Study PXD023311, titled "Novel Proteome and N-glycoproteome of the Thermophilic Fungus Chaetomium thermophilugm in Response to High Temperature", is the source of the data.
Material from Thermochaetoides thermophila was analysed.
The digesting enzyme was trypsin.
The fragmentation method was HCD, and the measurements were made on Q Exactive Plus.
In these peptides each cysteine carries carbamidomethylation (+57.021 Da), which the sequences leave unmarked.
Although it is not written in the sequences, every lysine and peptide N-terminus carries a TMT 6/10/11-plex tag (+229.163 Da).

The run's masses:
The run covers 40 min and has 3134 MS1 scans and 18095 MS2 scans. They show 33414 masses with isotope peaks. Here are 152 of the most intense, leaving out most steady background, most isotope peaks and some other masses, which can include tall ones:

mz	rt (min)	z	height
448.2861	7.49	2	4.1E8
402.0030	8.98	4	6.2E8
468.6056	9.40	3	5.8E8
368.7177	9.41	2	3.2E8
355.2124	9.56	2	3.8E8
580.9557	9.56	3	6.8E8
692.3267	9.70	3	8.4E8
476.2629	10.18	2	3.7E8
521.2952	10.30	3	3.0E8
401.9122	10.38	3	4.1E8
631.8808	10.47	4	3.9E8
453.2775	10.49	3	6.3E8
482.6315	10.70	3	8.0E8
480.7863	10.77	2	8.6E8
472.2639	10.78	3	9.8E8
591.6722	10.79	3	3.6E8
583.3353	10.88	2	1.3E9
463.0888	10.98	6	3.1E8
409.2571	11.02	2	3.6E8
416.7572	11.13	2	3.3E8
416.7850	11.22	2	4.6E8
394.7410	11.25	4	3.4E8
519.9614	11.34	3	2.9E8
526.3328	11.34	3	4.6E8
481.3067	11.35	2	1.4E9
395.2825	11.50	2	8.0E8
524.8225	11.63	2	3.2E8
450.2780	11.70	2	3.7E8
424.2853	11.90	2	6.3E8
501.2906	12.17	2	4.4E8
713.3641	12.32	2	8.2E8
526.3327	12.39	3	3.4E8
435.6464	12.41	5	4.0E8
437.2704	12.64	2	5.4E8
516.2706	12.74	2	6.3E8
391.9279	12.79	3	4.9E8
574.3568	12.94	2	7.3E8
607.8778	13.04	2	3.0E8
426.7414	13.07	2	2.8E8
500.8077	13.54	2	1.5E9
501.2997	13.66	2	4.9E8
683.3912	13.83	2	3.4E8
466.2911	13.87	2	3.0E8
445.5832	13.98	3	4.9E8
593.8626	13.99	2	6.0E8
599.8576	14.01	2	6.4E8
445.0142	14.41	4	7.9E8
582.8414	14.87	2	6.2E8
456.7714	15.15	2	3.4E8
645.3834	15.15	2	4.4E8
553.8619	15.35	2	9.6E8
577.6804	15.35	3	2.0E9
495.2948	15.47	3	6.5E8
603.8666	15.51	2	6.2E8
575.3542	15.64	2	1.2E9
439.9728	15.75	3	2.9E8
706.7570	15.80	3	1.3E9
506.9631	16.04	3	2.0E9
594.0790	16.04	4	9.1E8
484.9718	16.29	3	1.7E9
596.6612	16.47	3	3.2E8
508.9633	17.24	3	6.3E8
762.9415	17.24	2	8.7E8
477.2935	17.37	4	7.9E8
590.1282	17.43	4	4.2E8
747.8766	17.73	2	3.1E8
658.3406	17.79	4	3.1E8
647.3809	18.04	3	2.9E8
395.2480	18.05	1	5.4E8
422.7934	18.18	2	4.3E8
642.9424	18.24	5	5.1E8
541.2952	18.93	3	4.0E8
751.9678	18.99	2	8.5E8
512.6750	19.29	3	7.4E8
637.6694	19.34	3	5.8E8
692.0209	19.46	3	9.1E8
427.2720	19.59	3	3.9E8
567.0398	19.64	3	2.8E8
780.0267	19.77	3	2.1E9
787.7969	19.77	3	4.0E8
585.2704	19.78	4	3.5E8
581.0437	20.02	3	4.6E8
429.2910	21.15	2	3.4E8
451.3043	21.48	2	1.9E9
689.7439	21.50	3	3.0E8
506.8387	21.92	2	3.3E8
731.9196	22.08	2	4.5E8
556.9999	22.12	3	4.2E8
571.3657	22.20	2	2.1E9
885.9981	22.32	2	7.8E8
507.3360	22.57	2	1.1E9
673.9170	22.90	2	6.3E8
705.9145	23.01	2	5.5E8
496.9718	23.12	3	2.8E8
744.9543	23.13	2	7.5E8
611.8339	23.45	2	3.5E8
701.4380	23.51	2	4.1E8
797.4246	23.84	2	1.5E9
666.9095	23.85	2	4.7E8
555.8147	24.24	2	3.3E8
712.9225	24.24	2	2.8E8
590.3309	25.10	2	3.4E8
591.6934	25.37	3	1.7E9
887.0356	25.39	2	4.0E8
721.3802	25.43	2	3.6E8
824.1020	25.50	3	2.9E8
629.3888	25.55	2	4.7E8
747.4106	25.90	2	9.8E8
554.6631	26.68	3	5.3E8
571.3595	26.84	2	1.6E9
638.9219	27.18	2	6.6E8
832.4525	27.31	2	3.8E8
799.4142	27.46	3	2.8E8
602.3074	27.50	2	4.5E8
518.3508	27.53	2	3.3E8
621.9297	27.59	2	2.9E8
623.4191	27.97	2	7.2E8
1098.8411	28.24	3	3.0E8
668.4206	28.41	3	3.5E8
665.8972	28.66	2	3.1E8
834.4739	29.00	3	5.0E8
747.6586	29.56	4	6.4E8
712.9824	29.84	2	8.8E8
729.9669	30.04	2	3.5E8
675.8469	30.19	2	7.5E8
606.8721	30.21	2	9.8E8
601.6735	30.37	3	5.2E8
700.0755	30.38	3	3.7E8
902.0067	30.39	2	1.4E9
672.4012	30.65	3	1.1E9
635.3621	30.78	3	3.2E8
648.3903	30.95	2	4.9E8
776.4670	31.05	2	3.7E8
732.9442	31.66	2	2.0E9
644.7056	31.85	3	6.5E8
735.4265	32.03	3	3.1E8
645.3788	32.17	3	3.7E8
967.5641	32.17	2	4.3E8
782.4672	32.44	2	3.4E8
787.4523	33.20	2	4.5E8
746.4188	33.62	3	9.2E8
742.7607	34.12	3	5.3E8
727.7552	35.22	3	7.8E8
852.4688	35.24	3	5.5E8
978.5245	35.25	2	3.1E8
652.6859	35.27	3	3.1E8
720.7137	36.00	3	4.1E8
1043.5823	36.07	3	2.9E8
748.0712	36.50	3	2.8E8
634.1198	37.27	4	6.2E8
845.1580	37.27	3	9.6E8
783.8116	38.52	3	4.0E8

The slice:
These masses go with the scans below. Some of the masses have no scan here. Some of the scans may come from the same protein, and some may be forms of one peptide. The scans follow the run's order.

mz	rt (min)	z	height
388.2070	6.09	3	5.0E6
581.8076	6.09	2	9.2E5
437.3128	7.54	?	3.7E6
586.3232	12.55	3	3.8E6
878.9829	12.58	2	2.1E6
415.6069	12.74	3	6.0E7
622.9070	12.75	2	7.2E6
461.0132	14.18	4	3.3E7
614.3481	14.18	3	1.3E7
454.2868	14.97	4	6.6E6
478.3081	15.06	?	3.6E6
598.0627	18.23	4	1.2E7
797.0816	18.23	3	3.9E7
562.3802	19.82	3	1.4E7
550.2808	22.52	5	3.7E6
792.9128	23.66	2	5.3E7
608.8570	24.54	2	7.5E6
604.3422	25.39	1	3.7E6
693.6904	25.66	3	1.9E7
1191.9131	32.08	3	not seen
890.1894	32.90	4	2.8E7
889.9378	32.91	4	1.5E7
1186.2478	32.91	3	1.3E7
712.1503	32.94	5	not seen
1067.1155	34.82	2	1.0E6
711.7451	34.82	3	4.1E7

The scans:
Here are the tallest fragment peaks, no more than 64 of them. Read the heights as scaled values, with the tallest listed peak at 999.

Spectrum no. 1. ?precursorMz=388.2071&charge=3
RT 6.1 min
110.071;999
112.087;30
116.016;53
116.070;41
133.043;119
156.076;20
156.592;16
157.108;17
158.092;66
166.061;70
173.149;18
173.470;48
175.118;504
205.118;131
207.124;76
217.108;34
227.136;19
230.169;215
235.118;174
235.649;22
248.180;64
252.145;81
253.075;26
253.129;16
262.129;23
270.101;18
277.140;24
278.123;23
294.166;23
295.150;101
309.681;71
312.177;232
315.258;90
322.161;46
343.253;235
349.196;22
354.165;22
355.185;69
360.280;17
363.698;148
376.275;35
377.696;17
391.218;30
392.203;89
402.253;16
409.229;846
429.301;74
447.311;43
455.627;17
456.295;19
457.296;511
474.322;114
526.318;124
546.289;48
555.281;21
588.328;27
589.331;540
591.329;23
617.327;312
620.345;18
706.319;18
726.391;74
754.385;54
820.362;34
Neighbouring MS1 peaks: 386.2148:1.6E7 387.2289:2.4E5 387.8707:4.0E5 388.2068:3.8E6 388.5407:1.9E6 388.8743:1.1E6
Fragment annotation:
- imm(H), 110.071
- imm(R-NH3), 112.087
- imm(C(cam)), 133.043
- y2^2, 156.592
- y1-H2O, 157.108
- y1-NH3, 158.092
- y1, 175.118
- y3^2, 205.118
- internal-HP-CO, 207.124
- tag ion, 230.169
- internal-HP, 235.118
- y2-H2O, 294.166
- y2-NH3, 295.150
- y2, 312.177
- a1, 315.258
- b1, 343.253
- b4^2, 377.696
- y3-H2O, 391.218
- y3-NH3, 392.203
- y3, 409.229
- a2, 429.301
- b2, 457.296
- y4, 546.289
- a3, 589.331
- b3, 617.327
- y5, 706.319
- a4, 726.391
- b4, 754.385
- y6, 820.362
Suggested sequence: LNCHPHR (near certain)
Source protein: glutamine--fructose-6-phosphate transaminase (isomerizing) (CTHT_0003740, G0RZP9, Chaetomium thermophilum)

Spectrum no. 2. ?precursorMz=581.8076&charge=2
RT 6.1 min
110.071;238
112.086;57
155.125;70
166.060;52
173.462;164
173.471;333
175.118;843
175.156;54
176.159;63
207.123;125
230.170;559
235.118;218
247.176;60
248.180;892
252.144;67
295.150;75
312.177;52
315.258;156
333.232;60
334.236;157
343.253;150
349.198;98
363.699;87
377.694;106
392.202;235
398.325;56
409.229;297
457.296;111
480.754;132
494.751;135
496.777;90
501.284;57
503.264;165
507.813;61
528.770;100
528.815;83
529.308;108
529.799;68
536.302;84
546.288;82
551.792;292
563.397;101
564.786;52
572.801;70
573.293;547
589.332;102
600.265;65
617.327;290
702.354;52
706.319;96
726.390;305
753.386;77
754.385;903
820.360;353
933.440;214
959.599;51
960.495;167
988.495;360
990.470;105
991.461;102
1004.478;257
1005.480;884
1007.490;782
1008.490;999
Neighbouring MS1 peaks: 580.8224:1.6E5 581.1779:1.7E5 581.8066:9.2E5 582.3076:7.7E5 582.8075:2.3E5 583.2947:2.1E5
The same neutral mass as scan 1, in a different charge state and at about the same time. The peaks in common include that scan's b4, b4^2, y1, y2, y3, y4, y5 and y6.
Fragment annotation:
- imm(H), 110.071
- imm(R-NH3), 112.086
- y1, 175.118
- tag ion, 230.170
- y2-NH3, 295.150
- y2, 312.177
- a1, 315.258
- b1, 343.253
- b4^2, 377.694
- y3-NH3, 392.202
- y3, 409.229
- b2, 457.296
- b6^2, 494.751
- y4, 546.288
- parent-H2O^2, 572.801
- parent-NH3^2, 573.293
- a3, 589.332
- b3, 617.327
- y5, 706.319
- a4, 726.390
- b4, 754.385
- y6, 820.360
- a6, 960.495
- b6, 988.495
Suggested sequence: LNCHPHR (near certain)
Source protein: glutamine--fructose-6-phosphate transaminase (isomerizing) (CTHT_0003740, G0RZP9, Chaetomium thermophilum)

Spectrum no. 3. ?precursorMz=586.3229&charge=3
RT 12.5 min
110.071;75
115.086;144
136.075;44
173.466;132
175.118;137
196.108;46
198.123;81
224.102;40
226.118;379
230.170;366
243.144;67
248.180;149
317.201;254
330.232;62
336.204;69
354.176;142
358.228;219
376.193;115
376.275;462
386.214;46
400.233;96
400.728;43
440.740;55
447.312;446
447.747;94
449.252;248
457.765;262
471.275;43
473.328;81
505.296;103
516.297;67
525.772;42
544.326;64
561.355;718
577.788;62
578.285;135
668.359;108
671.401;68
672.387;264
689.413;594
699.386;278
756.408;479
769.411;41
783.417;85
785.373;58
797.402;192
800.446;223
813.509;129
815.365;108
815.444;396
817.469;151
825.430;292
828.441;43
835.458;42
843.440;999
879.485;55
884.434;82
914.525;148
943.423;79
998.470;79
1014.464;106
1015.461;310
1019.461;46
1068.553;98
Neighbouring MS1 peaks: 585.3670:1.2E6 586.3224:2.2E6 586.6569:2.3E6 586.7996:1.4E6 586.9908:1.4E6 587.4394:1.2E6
Fragment annotation:
- internal-PQ-CO, 198.123
- internal-PQ, 226.118
- tag ion, 230.170
- b1, 317.201
- internal-PQQ, 354.176
- y1, 376.275
- y5-NH3^2, 400.728
- y2, 447.312
- y6-NH3^2, 449.252
- y6^2, 457.765
- b3, 471.275
- y3-NH3, 544.326
- y3, 561.355
- y4-H2O, 671.401
- y4-NH3, 672.387
- y4, 689.413
- b5, 699.386
- b6, 756.408
- y5-NH3, 800.446
- a7, 815.444
- y5, 817.469
- b7-H2O, 825.430
- b7, 843.440
- y6, 914.525
- b9, 1068.553
Suggested sequence: SPGDIGSPQQNAK (near certain)
Source protein: ADP-ribosylation factor GTPase-activating protein (CTHT_0054320, G0SBP6, Chaetomium thermophilum)
Likely also present: QFYESNR, charge 2, m/z 586.80; its peaks: y1 175.118, y3 376.193, b2 505.296, b3 668.359, b4 797.402, y6 815.365, b5 884.434, b6 998.470

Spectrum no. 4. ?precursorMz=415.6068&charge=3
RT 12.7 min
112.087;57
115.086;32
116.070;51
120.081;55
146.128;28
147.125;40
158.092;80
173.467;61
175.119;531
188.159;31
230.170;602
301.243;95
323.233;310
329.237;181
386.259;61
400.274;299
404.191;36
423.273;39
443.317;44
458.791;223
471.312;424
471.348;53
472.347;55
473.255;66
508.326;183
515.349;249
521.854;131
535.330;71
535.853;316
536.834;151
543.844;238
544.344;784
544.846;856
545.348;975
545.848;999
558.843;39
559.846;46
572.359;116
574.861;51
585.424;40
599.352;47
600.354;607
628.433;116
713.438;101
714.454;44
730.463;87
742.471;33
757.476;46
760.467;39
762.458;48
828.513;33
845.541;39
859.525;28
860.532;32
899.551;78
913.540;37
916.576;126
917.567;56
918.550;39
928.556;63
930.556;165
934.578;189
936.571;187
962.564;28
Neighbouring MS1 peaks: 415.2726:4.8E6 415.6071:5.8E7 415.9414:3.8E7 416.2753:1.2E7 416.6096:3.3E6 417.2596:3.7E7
Fragment annotation:
- imm(R-NH3), 112.087
- y1-NH3, 158.092
- y1, 175.119
- tag ion, 230.170
- a1, 301.243
- y3^2, 323.233
- b1, 329.237
- b2, 400.274
- y5^2, 423.273
- a3, 443.317
- y6^2, 458.791
- b3, 471.312
- y2-NH3, 515.349
- b6^2, 535.853
- a4, 572.359
- b4, 600.354
- y3-NH3, 628.433
- b5, 713.438
- y4-NH3, 757.476
- y5-NH3, 828.513
- y5, 845.541
- y6-NH3, 899.551
- y6, 916.576
Suggested sequence: VAAELKR (near certain)
Source protein: MICOS complex subunit mic19 (CTHT_0012250, G0S140, Chaetomium thermophilum)

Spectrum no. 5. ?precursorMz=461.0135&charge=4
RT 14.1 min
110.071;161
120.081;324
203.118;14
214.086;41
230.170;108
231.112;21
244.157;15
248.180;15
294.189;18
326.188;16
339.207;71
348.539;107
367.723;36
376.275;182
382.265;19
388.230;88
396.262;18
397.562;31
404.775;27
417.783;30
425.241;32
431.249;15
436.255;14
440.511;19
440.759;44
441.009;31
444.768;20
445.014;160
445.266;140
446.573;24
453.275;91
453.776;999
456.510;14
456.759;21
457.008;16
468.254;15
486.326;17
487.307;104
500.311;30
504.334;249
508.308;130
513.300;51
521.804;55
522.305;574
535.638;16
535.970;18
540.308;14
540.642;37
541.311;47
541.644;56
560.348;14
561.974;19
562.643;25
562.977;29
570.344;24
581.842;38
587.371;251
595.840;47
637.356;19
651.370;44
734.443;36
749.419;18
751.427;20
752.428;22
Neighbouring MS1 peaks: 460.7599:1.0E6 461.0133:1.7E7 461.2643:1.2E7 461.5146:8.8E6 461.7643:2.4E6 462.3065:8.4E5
Fragment annotation:
- imm(H), 110.071
- imm(F), 120.081
- tag ion, 230.170
- y2-NH3^2, 244.157
- y3-CH4SO^2, 294.189
- y3^2, 326.188
- b5^3, 348.539
- y1, 376.275
- b3^2, 396.262
- b6^3, 397.562
- y5-CH4SO^2, 436.255
- b4-H2O^2, 444.768
- parent-CH4SO^4, 445.014
- b4-NH3^2, 445.266
- b7^3, 446.573
- b4^2, 453.776
- parent-H2O^4, 456.510
- parent-NH3^4, 456.759
- parent-NH3^4+i, 457.008
- y5^2, 468.254
- y2-H2O, 486.326
- y2-NH3, 487.307
- y2, 504.334
- b5-H2O^2, 513.300
- b5^2, 522.305
- y3-CH4SO, 587.371
- b6^2, 595.840
- y3, 651.370
- y4-CH4SO, 734.443
Suggested sequence: GKFDHFM(ox)QK (near certain)
Source protein: glutamine--fructose-6-phosphate transaminase (isomerizing) (CTHT_0003740, G0RZP9, Chaetomium thermophilum)

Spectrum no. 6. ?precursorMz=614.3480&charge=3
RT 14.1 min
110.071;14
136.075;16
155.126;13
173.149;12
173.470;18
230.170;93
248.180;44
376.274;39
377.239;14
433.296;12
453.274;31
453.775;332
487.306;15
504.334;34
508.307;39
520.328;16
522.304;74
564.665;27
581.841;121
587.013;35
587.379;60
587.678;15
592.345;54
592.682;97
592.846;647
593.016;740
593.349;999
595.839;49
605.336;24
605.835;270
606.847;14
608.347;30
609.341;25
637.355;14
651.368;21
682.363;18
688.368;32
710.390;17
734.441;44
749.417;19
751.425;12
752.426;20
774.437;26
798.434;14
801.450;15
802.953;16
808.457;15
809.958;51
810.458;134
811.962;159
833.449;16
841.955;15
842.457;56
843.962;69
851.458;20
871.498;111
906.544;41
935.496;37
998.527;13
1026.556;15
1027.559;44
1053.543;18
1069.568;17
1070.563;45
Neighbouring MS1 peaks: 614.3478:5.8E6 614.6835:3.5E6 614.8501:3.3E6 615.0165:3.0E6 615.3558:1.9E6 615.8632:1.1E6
The same neutral mass as scan 5, in a different charge state and at about the same time. Recurring here: that scan's b4^2, b5^2, b6^2, y1, y2 and y3.
Fragment annotation:
- imm(H), 110.071
- tag ion, 230.170
- y1, 376.274
- b4^2, 453.775
- y2-NH3, 487.306
- y2, 504.334
- b5^2, 522.304
- parent-CH4SO^3, 593.016
- parent-CH4SO^3+i, 593.349
- b6^2, 595.839
- parent-H2O^3, 608.347
- y3, 651.368
- y4-CH4SO, 734.441
- y4, 798.434
- y5-CH4SO, 871.498
- b4, 906.544
- y5, 935.496
Suggested sequence: GKFDHFM(ox)QK (very likely)
Source protein: glutamine--fructose-6-phosphate transaminase (isomerizing) (CTHT_0003740, G0RZP9, Chaetomium thermophilum)

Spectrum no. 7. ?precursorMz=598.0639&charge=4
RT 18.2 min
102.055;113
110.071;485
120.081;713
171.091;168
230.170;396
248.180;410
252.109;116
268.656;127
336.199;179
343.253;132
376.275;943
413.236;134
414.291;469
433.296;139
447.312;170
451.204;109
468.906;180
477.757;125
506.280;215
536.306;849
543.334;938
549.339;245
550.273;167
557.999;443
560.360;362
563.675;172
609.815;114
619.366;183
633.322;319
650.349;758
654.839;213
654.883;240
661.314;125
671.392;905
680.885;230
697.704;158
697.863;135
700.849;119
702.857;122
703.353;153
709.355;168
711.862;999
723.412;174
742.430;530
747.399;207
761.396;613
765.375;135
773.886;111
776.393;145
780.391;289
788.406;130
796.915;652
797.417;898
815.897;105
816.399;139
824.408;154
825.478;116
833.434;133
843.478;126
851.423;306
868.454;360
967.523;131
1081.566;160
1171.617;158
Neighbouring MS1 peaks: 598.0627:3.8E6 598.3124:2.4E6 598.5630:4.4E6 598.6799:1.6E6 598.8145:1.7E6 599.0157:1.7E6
Fragment annotation:
- imm(E), 102.055
- imm(H), 110.071
- imm(F), 120.081
- tag ion, 230.170
- internal-HN, 252.109
- y2^2, 268.656
- b1, 343.253
- y1, 376.275
- b2, 414.291
- y2, 536.306
- b3, 543.334
- y8^2, 609.815
- y3-NH3, 633.322
- y3, 650.349
- b11^2, 654.839
- b4, 671.392
- y11-NH3^2, 700.849
- b12-H2O^2, 702.857
- b12-NH3^2, 703.353
- b12^2, 711.862
- b5, 742.430
- b13^2, 761.396
- y12-NH3^2, 765.375
- y12^2, 773.886
- y4-NH3, 780.391
- b14-NH3^2, 788.406
- b14^2, 796.915
- y4, 797.417
- y13-NH3^2, 815.897
- y13-NH3^2+i, 816.399
- y13^2, 824.408
- b6, 843.478
- y5-NH3, 851.423
- y5, 868.454
- y6, 967.523
- y7, 1081.566
- b10, 1171.617
Suggested sequence: LAEQATEAGAHNVAFNCK (near certain)
Source protein: Coatomer subunit beta' (CTHT_0037490, G0S7Y9, Chaetomium thermophilum)

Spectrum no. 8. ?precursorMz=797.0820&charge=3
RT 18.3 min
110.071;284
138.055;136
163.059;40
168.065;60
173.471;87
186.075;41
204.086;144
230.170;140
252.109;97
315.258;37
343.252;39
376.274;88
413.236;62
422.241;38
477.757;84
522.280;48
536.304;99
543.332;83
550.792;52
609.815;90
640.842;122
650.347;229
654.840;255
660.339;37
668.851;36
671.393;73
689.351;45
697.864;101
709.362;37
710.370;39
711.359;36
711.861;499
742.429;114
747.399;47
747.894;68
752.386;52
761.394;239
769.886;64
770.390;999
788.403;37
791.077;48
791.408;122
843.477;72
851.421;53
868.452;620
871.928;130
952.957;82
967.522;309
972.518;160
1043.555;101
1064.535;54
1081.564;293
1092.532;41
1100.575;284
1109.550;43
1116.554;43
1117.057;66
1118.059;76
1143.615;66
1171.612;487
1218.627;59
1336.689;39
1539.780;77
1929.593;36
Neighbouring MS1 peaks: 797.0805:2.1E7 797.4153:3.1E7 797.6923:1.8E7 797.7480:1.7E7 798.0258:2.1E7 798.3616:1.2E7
Same neutral mass as scan 7, at another charge and at about the same time. Recurring here: scan 7's b13^2, y1, y2, y3, y5, y6, y7 and y8^2.
Fragment annotation:
- imm(H), 110.071
- tag ion, 230.170
- internal-HN, 252.109
- a1, 315.258
- b1, 343.252
- y1, 376.274
- y2, 536.304
- b3, 543.332
- y8^2, 609.815
- y3, 650.347
- b11^2, 654.840
- b4, 671.393
- y11^2, 709.362
- b12^2, 711.861
- b5, 742.429
- b13-H2O^2, 752.386
- b13^2, 761.394
- b14-NH3^2, 788.403
- parent-H2O^3, 791.077
- parent-NH3^3, 791.408
- b6, 843.477
- y5-NH3, 851.421
- y5, 868.452
- y6, 967.522
- b7, 972.518
- b8, 1043.555
- y7-NH3, 1064.535
- y7, 1081.564
- b9, 1100.575
- a10, 1143.615
- b10, 1171.612
- y8, 1218.627
Suggested sequence: LAEQATEAGAHNVAFNCK (near certain)
Source protein: Coatomer subunit beta' (CTHT_0037490, G0S7Y9, Chaetomium thermophilum)

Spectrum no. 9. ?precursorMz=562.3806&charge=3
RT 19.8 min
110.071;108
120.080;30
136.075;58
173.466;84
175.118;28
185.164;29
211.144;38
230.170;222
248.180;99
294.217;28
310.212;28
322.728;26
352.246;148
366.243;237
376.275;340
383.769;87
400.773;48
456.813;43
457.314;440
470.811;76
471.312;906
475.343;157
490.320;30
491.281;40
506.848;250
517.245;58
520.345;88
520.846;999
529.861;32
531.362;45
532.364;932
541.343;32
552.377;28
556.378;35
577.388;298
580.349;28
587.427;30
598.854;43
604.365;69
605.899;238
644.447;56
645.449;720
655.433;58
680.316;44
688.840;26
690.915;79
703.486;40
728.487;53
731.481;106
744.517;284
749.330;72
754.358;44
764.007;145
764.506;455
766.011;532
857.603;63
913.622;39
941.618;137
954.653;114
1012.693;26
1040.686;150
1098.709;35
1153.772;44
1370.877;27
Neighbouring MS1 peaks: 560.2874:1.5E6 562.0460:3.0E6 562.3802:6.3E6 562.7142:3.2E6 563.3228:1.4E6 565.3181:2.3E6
Fragment annotation:
- internal-PL, 211.144
- tag ion, 230.170
- b1^2, 294.217
- internal-PLV, 310.212
- b2^2, 322.728
- b3^2, 366.243
- y1, 376.275
- b5^2, 471.312
- y2, 475.343
- b6^2, 520.846
- y3, 532.364
- y9-NH3^2, 541.343
- parent-H2O^3, 556.378
- b7^2, 577.388
- b1, 587.427
- b8^2, 605.899
- b2, 644.447
- y4, 645.449
- b9^2, 655.433
- a3, 703.486
- b3, 731.481
- y5, 744.517
- y6, 857.603
- a5, 913.622
- b5, 941.618
- y7, 954.653
- a6, 1012.693
- b6, 1040.686
- y9, 1098.709
- b7, 1153.772
Suggested sequence: KGSPLVIGVK (near certain)
Source protein: glutamine--fructose-6-phosphate transaminase (isomerizing) (CTHT_0003740, G0RZP9, Chaetomium thermophilum)

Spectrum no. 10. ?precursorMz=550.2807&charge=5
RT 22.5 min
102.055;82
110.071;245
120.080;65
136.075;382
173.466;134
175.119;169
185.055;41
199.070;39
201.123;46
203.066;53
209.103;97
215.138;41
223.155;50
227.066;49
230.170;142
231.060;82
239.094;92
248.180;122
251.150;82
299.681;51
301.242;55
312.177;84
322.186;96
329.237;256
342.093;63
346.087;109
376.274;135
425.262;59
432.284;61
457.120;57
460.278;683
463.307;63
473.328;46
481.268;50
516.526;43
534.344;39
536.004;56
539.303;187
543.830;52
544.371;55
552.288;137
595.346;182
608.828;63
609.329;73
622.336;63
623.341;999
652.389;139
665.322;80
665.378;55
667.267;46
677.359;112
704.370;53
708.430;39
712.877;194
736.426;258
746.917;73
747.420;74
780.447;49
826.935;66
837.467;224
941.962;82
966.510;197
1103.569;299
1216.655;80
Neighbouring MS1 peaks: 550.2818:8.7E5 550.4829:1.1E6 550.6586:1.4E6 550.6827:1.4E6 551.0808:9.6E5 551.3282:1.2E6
Fragment annotation:
- imm(E), 102.055
- imm(H), 110.071
- imm(Y), 136.075
- y1, 175.119
- internal-DD-CO, 203.066
- internal-AH, 209.103
- internal-HI-CO, 223.155
- tag ion, 230.170
- internal-DD, 231.060
- internal-HI, 251.150
- a1, 301.242
- y2, 312.177
- internal-IAH, 322.186
- b1, 329.237
- internal-DDD, 346.087
- y3, 425.262
- a2, 432.284
- b2, 460.278
- y4, 539.303
- y9^2, 552.288
- a3, 595.346
- y10^2, 608.828
- y10^2+i, 609.329
- b3, 623.341
- y5, 652.389
- y11^2, 677.359
- y12-NH3^2, 704.370
- a4, 708.430
- y12^2, 712.877
- b4, 736.426
- y6, 780.447
- y14^2, 826.935
- y7, 837.467
- y16^2, 941.962
- y8, 966.510
- y9, 1103.569
- y10, 1216.655
Suggested sequence: VMYLEDDDIAHIHEGQLNIHR (near certain)
Source protein: glutamine--fructose-6-phosphate transaminase (isomerizing) (CTHT_0003740, G0RZP9, Chaetomium thermophilum)

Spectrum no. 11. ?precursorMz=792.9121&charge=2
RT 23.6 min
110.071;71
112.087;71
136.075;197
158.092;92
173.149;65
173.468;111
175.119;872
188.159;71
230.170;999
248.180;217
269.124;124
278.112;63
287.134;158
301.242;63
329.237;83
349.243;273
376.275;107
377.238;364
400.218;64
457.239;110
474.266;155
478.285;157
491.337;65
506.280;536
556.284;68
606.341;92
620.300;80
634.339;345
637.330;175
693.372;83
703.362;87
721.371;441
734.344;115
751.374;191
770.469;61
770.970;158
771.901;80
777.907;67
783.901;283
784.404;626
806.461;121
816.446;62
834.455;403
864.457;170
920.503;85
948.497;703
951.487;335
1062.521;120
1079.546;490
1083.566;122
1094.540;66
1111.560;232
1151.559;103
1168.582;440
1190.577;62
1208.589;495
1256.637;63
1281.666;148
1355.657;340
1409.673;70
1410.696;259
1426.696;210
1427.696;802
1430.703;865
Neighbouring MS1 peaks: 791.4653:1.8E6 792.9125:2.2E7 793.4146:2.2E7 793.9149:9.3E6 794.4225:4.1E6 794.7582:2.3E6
Fragment annotation:
- imm(R-NH3), 112.087
- imm(Y), 136.075
- y1-NH3, 158.092
- y1, 175.119
- tag ion, 230.170
- internal-NY, 278.112
- y2-NH3, 287.134
- a1, 349.243
- b1, 377.238
- y3-NH3, 400.218
- y4-NH3, 457.239
- y4, 474.266
- a2, 478.285
- b2, 506.280
- a3, 606.341
- y5-NH3, 620.300
- b3, 634.339
- y5, 637.330
- a4, 693.372
- b4-H2O, 703.362
- b4, 721.371
- y6-NH3, 734.344
- y6, 751.374
- parent-H2O^2, 783.901
- parent-NH3^2, 784.404
- a5, 806.461
- b5-H2O, 816.446
- b5, 834.455
- y7, 864.457
- a6, 920.503
- b6, 948.497
- y8, 951.487
- y9-NH3, 1062.521
- y9, 1079.546
- a7, 1083.566
- b7-NH3, 1094.540
- b7, 1111.560
- b8-NH3, 1151.559
- b8, 1168.582
- y10-H2O, 1190.577
- y10, 1208.589
- b9, 1281.666
- b10, 1410.696
Suggested sequence: FEQSLNYGLER (near certain)
Source protein: Coatomer subunit beta' (CTHT_0037490, G0S7Y9, Chaetomium thermophilum)

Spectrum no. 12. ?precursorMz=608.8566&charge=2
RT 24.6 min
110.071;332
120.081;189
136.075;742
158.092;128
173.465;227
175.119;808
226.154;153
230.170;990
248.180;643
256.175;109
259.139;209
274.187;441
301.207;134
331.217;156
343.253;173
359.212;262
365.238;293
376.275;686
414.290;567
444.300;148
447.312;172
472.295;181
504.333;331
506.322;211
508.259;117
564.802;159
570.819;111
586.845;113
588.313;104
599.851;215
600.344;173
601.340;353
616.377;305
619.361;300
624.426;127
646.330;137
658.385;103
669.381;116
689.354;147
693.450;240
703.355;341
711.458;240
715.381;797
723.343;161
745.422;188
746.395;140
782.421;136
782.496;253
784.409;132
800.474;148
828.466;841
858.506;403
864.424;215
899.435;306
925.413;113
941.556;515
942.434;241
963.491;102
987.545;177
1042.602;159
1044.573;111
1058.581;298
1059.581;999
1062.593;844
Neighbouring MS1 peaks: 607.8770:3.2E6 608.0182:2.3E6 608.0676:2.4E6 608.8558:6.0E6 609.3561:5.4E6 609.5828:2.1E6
Fragment annotation:
- y1-NH3, 158.092
- y1, 175.119
- tag ion, 230.170
- y2-NH3, 259.139
- a1, 331.217
- b1, 359.212
- a2, 444.300
- b2, 472.295
- parent-H2O^2, 599.851
- parent-NH3^2, 600.344
- b3, 601.340
- y5, 616.377
- b4, 715.381
- y6, 745.422
- a5, 800.474
- b5, 828.466
- y7, 858.506
- b6, 941.556
- b7, 1042.602
Suggested sequence: EIENLLTR (near certain)
Source protein: ADP-ribosylation factor GTPase-activating protein (CTHT_0054320, G0SBP6, Chaetomium thermophilum)

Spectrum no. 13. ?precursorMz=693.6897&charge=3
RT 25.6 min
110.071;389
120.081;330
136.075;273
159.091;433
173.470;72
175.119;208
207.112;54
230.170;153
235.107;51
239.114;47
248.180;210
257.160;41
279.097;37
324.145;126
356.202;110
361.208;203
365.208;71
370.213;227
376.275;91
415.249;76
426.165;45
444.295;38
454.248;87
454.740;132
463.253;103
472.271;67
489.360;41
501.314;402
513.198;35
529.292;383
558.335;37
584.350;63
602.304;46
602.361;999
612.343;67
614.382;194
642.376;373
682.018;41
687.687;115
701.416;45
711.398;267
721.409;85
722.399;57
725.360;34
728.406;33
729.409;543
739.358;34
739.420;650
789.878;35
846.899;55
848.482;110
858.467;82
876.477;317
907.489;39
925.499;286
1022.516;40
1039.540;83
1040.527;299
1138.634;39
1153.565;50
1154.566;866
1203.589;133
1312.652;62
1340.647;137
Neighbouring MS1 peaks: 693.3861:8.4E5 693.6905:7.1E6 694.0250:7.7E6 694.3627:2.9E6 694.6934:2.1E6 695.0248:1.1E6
Fragment annotation:
- imm(H), 110.071
- imm(F), 120.081
- imm(Y), 136.075
- imm(W), 159.091
- y1, 175.119
- internal-SF-CO, 207.112
- tag ion, 230.170
- internal-SF, 235.107
- internal-HT, 239.114
- y2-NH3, 257.160
- internal-YD, 279.097
- internal-WH, 324.145
- y7-H2O^2, 361.208
- y7^2, 370.213
- b2, 415.249
- internal-FYD, 426.165
- y4, 444.295
- y8-H2O^2, 454.248
- y8-NH3^2, 454.740
- y8^2, 463.253
- b3, 472.271
- y5, 501.314
- internal-SFYD, 513.198
- b4, 529.292
- y6-H2O, 584.350
- y10^2, 602.304
- y6, 602.361
- a5, 614.382
- b5, 642.376
- parent-H2O^3, 687.687
- a6, 701.416
- b6-H2O, 711.398
- y7-H2O, 721.409
- y7-NH3, 722.399
- b6, 729.409
- b11^2, 739.358
- y7, 739.420
- b12^2, 789.878
- b14^2, 846.899
- a7, 848.482
- b7-H2O, 858.467
- b7, 876.477
- y8-H2O, 907.489
- y8, 925.499
- b8-NH3, 1022.516
- b8, 1039.540
- y9, 1040.527
- b9, 1154.566
- y10, 1203.589
- a10, 1312.652
- b10, 1340.647
Suggested sequence: GQGGISFYDWHTGGLVR (near certain)
Source protein: Coatomer subunit beta' (CTHT_0037490, G0S7Y9, Chaetomium thermophilum)

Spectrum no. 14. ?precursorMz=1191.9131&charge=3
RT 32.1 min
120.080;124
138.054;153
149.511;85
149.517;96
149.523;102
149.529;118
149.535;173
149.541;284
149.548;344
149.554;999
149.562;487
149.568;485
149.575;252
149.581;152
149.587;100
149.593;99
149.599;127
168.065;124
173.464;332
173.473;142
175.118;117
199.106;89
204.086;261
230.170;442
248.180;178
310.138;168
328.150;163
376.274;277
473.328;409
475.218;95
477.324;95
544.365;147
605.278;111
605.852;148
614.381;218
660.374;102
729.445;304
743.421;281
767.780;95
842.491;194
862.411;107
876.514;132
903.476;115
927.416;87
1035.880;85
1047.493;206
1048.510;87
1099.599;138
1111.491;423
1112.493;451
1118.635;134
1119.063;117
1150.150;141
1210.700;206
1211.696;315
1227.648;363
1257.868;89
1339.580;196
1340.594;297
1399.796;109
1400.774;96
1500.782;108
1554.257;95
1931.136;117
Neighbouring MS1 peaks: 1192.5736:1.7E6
Fragment annotation:
- imm(F), 120.080
- tag ion, 230.170
- y1, 376.274
- y2, 477.324
- y9^2, 605.852
- y3, 614.381
- y4, 743.421
- y5, 842.491
- b6-CH4SO, 862.411
- b8-CH4SO, 1047.493
- b8, 1111.491
- b8+i, 1112.493
- y9, 1210.700
- y9+i, 1211.696
- b10, 1339.580
- b10+i, 1340.594
Suggested sequence: AFM(ox)TDDGQPMPTEFFLSSDPSAIVEHTK at M+1 (very likely)
Source protein: glutamine--fructose-6-phosphate transaminase (isomerizing) (CTHT_0003740, G0RZP9, Chaetomium thermophilum)

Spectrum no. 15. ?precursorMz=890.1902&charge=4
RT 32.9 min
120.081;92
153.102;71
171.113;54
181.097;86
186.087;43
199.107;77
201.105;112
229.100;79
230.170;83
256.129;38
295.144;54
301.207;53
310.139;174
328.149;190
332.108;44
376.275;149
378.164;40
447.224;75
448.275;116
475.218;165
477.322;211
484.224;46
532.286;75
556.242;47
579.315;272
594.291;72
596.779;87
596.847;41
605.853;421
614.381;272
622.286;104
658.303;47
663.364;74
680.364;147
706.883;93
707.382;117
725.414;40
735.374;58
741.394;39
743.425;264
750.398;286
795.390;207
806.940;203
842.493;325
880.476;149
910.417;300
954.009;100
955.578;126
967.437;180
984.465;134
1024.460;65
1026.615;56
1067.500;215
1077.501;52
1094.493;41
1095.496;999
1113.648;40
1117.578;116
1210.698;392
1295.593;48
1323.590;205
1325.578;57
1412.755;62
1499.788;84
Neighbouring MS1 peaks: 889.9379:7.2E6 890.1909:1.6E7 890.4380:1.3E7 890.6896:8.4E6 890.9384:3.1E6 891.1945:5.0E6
Fragment annotation:
- imm(F), 120.081
- internal-PT-CO, 171.113
- internal-PT-H2O, 181.097
- internal-GQ, 186.087
- internal-PT, 199.107
- internal-PM-CO, 201.105
- internal-PM, 229.100
- tag ion, 230.170
- internal-PSA, 256.129
- internal-FF, 295.144
- b1, 301.207
- internal-PTE-H2O, 310.139
- internal-PTE, 328.149
- internal-TDD, 332.108
- y1, 376.275
- internal-TEF, 378.164
- b2, 448.275
- internal-PTEF, 475.218
- y2, 477.322
- internal-PMPTE, 556.242
- b3, 579.315
- y9-H2O^2, 596.847
- y9^2, 605.853
- y3, 614.381
- internal-PTEFF, 622.286
- y10^2, 663.364
- b4, 680.364
- y11^2, 706.883
- y11^2+i, 707.382
- y4-H2O, 725.414
- internal-PTEFFL, 735.374
- y12-H2O^2, 741.394
- y4, 743.425
- y12^2, 750.398
- b5, 795.390
- y13^2, 806.940
- y5, 842.493
- y14^2, 880.476
- b6, 910.417
- y15^2, 954.009
- y6, 955.578
- b7, 967.437
- y7, 1026.615
- a8, 1067.500
- b8, 1095.496
- y8, 1113.648
- y18^2, 1117.578
- y9, 1210.698
- a10, 1295.593
- b10, 1323.590
- y11, 1412.755
- y12, 1499.788
Suggested sequence: AFMTDDGQPMPTEFFLSSDPSAIVEHTK at M+1 (near certain)
Source protein: glutamine--fructose-6-phosphate transaminase (isomerizing) (CTHT_0003740, G0RZP9, Chaetomium thermophilum)

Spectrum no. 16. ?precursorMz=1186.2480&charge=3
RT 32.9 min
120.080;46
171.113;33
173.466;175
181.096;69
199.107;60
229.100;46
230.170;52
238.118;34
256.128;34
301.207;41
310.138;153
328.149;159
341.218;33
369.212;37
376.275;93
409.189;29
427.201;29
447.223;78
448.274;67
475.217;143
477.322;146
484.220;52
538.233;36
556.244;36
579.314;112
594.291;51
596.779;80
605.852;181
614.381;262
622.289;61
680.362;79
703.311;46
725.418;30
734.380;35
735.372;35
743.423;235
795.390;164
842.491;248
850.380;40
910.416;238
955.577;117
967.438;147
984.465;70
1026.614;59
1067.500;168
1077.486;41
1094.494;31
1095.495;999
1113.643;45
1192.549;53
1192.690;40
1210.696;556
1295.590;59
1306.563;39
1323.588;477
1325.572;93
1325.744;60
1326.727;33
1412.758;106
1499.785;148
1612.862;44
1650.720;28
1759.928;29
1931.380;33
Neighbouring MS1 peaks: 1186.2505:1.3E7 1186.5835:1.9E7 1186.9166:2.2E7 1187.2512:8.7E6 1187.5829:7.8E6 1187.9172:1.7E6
Fragment annotation:
- imm(F), 120.080
- internal-PT-CO, 171.113
- internal-PT-H2O, 181.096
- internal-PT, 199.107
- internal-PM, 229.100
- tag ion, 230.170
- internal-PSA-H2O, 238.118
- internal-PSA, 256.128
- b1, 301.207
- internal-PTE-H2O, 310.138
- internal-PTE, 328.149
- internal-PSAI, 369.212
- y1, 376.275
- internal-PMPT, 427.201
- b2, 448.274
- internal-PTEF, 475.217
- y2, 477.322
- internal-PMPTE, 556.244
- b3, 579.314
- y9^2, 605.852
- y3, 614.381
- internal-PTEFF, 622.289
- b4, 680.362
- internal-PMPTEF, 703.311
- y4-H2O, 725.418
- internal-PTEFFL, 735.372
- y4, 743.423
- b5, 795.390
- y5, 842.491
- b6, 910.416
- y6, 955.577
- b7, 967.438
- y7, 1026.614
- a8, 1067.500
- b8-H2O, 1077.486
- b8, 1095.495
- y8, 1113.643
- b9, 1192.549
- y9-H2O, 1192.690
- y9, 1210.696
- a10, 1295.590
- b10-NH3, 1306.563
- b10, 1323.588
- y11, 1412.758
- y12, 1499.785
- y13, 1612.862
- b13, 1650.720
- y14, 1759.928
Suggested sequence: AFMTDDGQPMPTEFFLSSDPSAIVEHTK (near certain)
Source protein: glutamine--fructose-6-phosphate transaminase (isomerizing) (CTHT_0003740, G0RZP9, Chaetomium thermophilum)

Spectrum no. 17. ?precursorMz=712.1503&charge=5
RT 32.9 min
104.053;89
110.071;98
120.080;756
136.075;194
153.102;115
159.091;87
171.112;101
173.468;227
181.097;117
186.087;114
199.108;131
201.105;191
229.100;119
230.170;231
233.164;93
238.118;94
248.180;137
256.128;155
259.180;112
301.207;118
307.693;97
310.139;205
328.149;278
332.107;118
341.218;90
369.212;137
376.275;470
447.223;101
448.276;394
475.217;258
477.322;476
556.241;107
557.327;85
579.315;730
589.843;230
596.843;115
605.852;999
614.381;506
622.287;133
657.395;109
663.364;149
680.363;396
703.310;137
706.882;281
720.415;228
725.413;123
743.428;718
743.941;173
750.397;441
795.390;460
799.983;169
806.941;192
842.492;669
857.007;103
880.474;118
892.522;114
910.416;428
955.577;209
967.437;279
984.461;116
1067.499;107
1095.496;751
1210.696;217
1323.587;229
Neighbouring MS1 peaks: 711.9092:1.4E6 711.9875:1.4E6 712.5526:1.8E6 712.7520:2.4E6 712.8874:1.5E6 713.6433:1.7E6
The same neutral mass as scan 16, at another charge and at about the same time. Shared peaks include that scan's y1, y2, y3, y4, y5, y6, y9 and y9^2.
Fragment annotation:
- imm(M), 104.053
- imm(H), 110.071
- imm(F), 120.080
- internal-PT-CO, 171.112
- internal-PT-H2O, 181.097
- internal-GQ, 186.087
- internal-PT, 199.108
- internal-PM-CO, 201.105
- internal-PM, 229.100
- tag ion, 230.170
- internal-PSA-H2O, 238.118
- internal-PSA, 256.128
- b1, 301.207
- y3^2, 307.693
- internal-PTE-H2O, 310.139
- internal-PTE, 328.149
- internal-TDD, 332.107
- internal-PSAI, 369.212
- y1, 376.275
- b2, 448.276
- internal-PTEF, 475.217
- y2, 477.322
- internal-PMPTE, 556.241
- y8^2, 557.327
- b3, 579.315
- y9-H2O^2, 596.843
- y9^2, 605.852
- y3, 614.381
- internal-PTEFF, 622.287
- y10^2, 663.364
- b4, 680.363
- internal-PMPTEF, 703.310
- y11^2, 706.882
- y4-H2O, 725.413
- y4, 743.428
- y12^2, 750.397
- b5, 795.390
- y13^2, 806.941
- y5, 842.492
- y14^2, 880.474
- b6, 910.416
- y6, 955.577
- b7, 967.437
- a8, 1067.499
- b8, 1095.496
- y9, 1210.696
- b10, 1323.587
Suggested sequence: AFMTDDGQPMPTEFFLSSDPSAIVEHTK (near certain)
Source protein: glutamine--fructose-6-phosphate transaminase (isomerizing) (CTHT_0003740, G0RZP9, Chaetomium thermophilum)

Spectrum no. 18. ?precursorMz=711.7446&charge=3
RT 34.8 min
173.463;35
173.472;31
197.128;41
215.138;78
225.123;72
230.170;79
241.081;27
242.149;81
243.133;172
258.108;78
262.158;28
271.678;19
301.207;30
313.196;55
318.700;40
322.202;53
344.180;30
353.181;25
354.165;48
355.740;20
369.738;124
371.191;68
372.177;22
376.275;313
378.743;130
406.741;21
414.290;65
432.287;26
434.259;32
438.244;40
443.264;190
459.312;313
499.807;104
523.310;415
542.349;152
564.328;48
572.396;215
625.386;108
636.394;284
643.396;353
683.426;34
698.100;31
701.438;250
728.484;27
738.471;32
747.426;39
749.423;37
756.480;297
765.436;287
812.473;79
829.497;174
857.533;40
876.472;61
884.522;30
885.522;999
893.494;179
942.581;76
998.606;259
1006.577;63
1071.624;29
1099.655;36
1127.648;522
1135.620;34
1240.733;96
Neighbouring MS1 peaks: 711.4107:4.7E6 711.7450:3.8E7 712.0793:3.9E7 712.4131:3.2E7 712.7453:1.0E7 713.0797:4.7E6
Fragment annotation:
- internal-TL-H2O, 197.128
- internal-TL, 215.138
- internal-LE-H2O, 225.123
- tag ion, 230.170
- internal-IQ, 242.149
- internal-LE, 243.133
- internal-QE, 258.108
- y2^2, 262.158
- b1, 301.207
- y3^2, 318.700
- internal-TLE, 344.180
- internal-ELQ-H2O, 353.181
- internal-ELE-H2O, 354.165
- internal-ELQ, 371.191
- internal-ELE, 372.177
- y1, 376.275
- b2, 414.290
- y5-H2O^2, 438.244
- y2-CH4SO, 459.312
- y2, 523.310
- b3, 542.349
- y3-CH4SO, 572.396
- b4-H2O, 625.386
- y3, 636.394
- b4, 643.396
- y4-CH4SO, 701.438
- a5, 728.484
- b5-H2O, 738.471
- y4-H2O, 747.426
- b5, 756.480
- y4, 765.436
- y5-CH4SO, 829.497
- a6, 857.533
- y5-NH3, 876.472
- b6, 885.522
- y5, 893.494
- y6-CH4SO, 942.581
- b7, 998.606
- y6, 1006.577
- y7-CH4SO, 1071.624
- a8, 1099.655
- b8, 1127.648
- y7, 1135.620
- b9, 1240.733
Suggested sequence: AIQTLELELQEIM(ox)K (near certain)
Source protein: glutamine--fructose-6-phosphate transaminase (isomerizing) (CTHT_0003740, G0RZP9, Chaetomium thermophilum)

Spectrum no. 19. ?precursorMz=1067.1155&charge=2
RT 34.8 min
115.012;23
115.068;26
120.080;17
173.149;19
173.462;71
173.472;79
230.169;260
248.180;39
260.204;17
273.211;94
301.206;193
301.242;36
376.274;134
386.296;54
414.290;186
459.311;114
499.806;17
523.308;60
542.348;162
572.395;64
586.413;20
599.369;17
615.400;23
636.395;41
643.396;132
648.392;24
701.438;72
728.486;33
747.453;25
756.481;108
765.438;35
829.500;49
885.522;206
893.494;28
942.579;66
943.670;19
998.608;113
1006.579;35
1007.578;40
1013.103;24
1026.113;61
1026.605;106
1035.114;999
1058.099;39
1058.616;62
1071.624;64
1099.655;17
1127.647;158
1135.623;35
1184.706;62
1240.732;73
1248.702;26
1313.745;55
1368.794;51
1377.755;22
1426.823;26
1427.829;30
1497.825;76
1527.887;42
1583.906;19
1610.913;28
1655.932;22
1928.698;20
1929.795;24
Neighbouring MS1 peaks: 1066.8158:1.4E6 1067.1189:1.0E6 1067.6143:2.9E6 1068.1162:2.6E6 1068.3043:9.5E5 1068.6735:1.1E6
The same neutral mass as scan 18, in a different charge state and at about the same time. Shared peaks include scan 18's b9, y1, y2, y3, y4, y5, y6 and y7.
Fragment annotation:
- tag ion, 230.169
- a1, 273.211
- b1, 301.206
- y1, 376.274
- a2, 386.296
- b2, 414.290
- y2-CH4SO, 459.311
- y2, 523.308
- b3, 542.348
- y3-CH4SO, 572.395
- a4, 615.400
- y3, 636.395
- b4, 643.396
- y4-CH4SO, 701.438
- a5, 728.486
- b5, 756.481
- y4, 765.438
- y5-CH4SO, 829.500
- b6, 885.522
- y5, 893.494
- y6-CH4SO, 942.579
- b7, 998.608
- y6, 1006.579
- y6+i, 1007.578
- parent-CH4SO^2, 1035.114
- parent-H2O^2, 1058.099
- y7-CH4SO, 1071.624
- a8, 1099.655
- b8, 1127.647
- y7, 1135.623
- y8-CH4SO, 1184.706
- b9, 1240.732
- y8, 1248.702
- y9-CH4SO, 1313.745
- b10, 1368.794
- y9, 1377.755
- y10-CH4SO, 1426.823
- y10-CH4SO+i, 1427.829
- b11, 1497.825
- y11-CH4SO, 1527.887
- b12, 1610.913
- y12-CH4SO, 1655.932
Suggested sequence: AIQTLELELQEIM(ox)K (near certain)
Source protein: glutamine--fructose-6-phosphate transaminase (isomerizing) (CTHT_0003740, G0RZP9, Chaetomium thermophilum)

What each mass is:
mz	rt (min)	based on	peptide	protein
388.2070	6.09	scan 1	LNCHPHR	glutamine--fructose-6-phosphate transaminase (isomerizing) (G0RZP9)
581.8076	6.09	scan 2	LNCHPHR	glutamine--fructose-6-phosphate transaminase (isomerizing) (G0RZP9)
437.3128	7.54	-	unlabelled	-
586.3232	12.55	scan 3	SPGDIGSPQQNAK	ADP-ribosylation factor GTPase-activating protein (G0SBP6)
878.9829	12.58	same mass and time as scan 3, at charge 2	SPGDIGSPQQNAK	ADP-ribosylation factor GTPase-activating protein (G0SBP6)
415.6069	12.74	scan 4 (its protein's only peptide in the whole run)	VAAELKR	MICOS complex subunit mic19 (G0S140) (rests on one peptide)
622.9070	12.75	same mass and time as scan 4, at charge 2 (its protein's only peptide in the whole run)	VAAELKR	MICOS complex subunit mic19 (G0S140) (rests on one peptide)
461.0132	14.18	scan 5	GKFDHFM(ox)QK	glutamine--fructose-6-phosphate transaminase (isomerizing) (G0RZP9)
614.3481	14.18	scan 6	GKFDHFM(ox)QK	glutamine--fructose-6-phosphate transaminase (isomerizing) (G0RZP9)
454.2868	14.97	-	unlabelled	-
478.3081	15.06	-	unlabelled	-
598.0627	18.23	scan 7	LAEQATEAGAHNVAFNCK	Coatomer subunit beta' (G0S7Y9)
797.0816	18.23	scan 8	LAEQATEAGAHNVAFNCK	Coatomer subunit beta' (G0S7Y9)
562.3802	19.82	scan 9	KGSPLVIGVK	glutamine--fructose-6-phosphate transaminase (isomerizing) (G0RZP9)
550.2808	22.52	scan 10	VMYLEDDDIAHIHEGQLNIHR	glutamine--fructose-6-phosphate transaminase (isomerizing) (G0RZP9)
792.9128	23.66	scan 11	FEQSLNYGLER	Coatomer subunit beta' (G0S7Y9)
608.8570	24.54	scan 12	EIENLLTR	ADP-ribosylation factor GTPase-activating protein (G0SBP6)
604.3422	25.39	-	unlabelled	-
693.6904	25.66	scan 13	GQGGISFYDWHTGGLVR	Coatomer subunit beta' (G0S7Y9)
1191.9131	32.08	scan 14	AFM(ox)TDDGQPMPTEFFLSSDPSAIVEHTK at M+1	glutamine--fructose-6-phosphate transaminase (isomerizing) (G0RZP9)
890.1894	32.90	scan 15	AFMTDDGQPMPTEFFLSSDPSAIVEHTK at M+1	glutamine--fructose-6-phosphate transaminase (isomerizing) (G0RZP9)
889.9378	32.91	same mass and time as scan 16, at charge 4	AFMTDDGQPMPTEFFLSSDPSAIVEHTK	glutamine--fructose-6-phosphate transaminase (isomerizing) (G0RZP9)
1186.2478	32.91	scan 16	AFMTDDGQPMPTEFFLSSDPSAIVEHTK	glutamine--fructose-6-phosphate transaminase (isomerizing) (G0RZP9)
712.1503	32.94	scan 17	AFMTDDGQPMPTEFFLSSDPSAIVEHTK	glutamine--fructose-6-phosphate transaminase (isomerizing) (G0RZP9)
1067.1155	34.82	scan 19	AIQTLELELQEIM(ox)K	glutamine--fructose-6-phosphate transaminase (isomerizing) (G0RZP9)
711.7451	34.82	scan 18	AIQTLELELQEIM(ox)K	glutamine--fructose-6-phosphate transaminase (isomerizing) (G0RZP9)

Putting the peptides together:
- Scans 1, 2, 5, 6, 9, 10, 14, 15, 16, 17, 18 and 19: 6 peptides of glutamine--fructose-6-phosphate transaminase (isomerizing) (CTHT_0003740, G0RZP9, Chaetomium thermophilum). These scans cover residues 146-152, 242-251, 314-341, 343-363 and 375-397 of its 752 residues.
- Scans 3 and 12: 2 peptides of ADP-ribosylation factor GTPase-activating protein (CTHT_0054320, G0SBP6, Chaetomium thermophilum). These scans cover residues 78-85 and 532-544 of its 1058 residues.
- Scans 7, 8, 11 and 13: 3 peptides of Coatomer subunit beta' (CTHT_0037490, G0S7Y9, Chaetomium thermophilum). These scans cover residues 262-272, 443-459 and 714-731 of its 833 residues.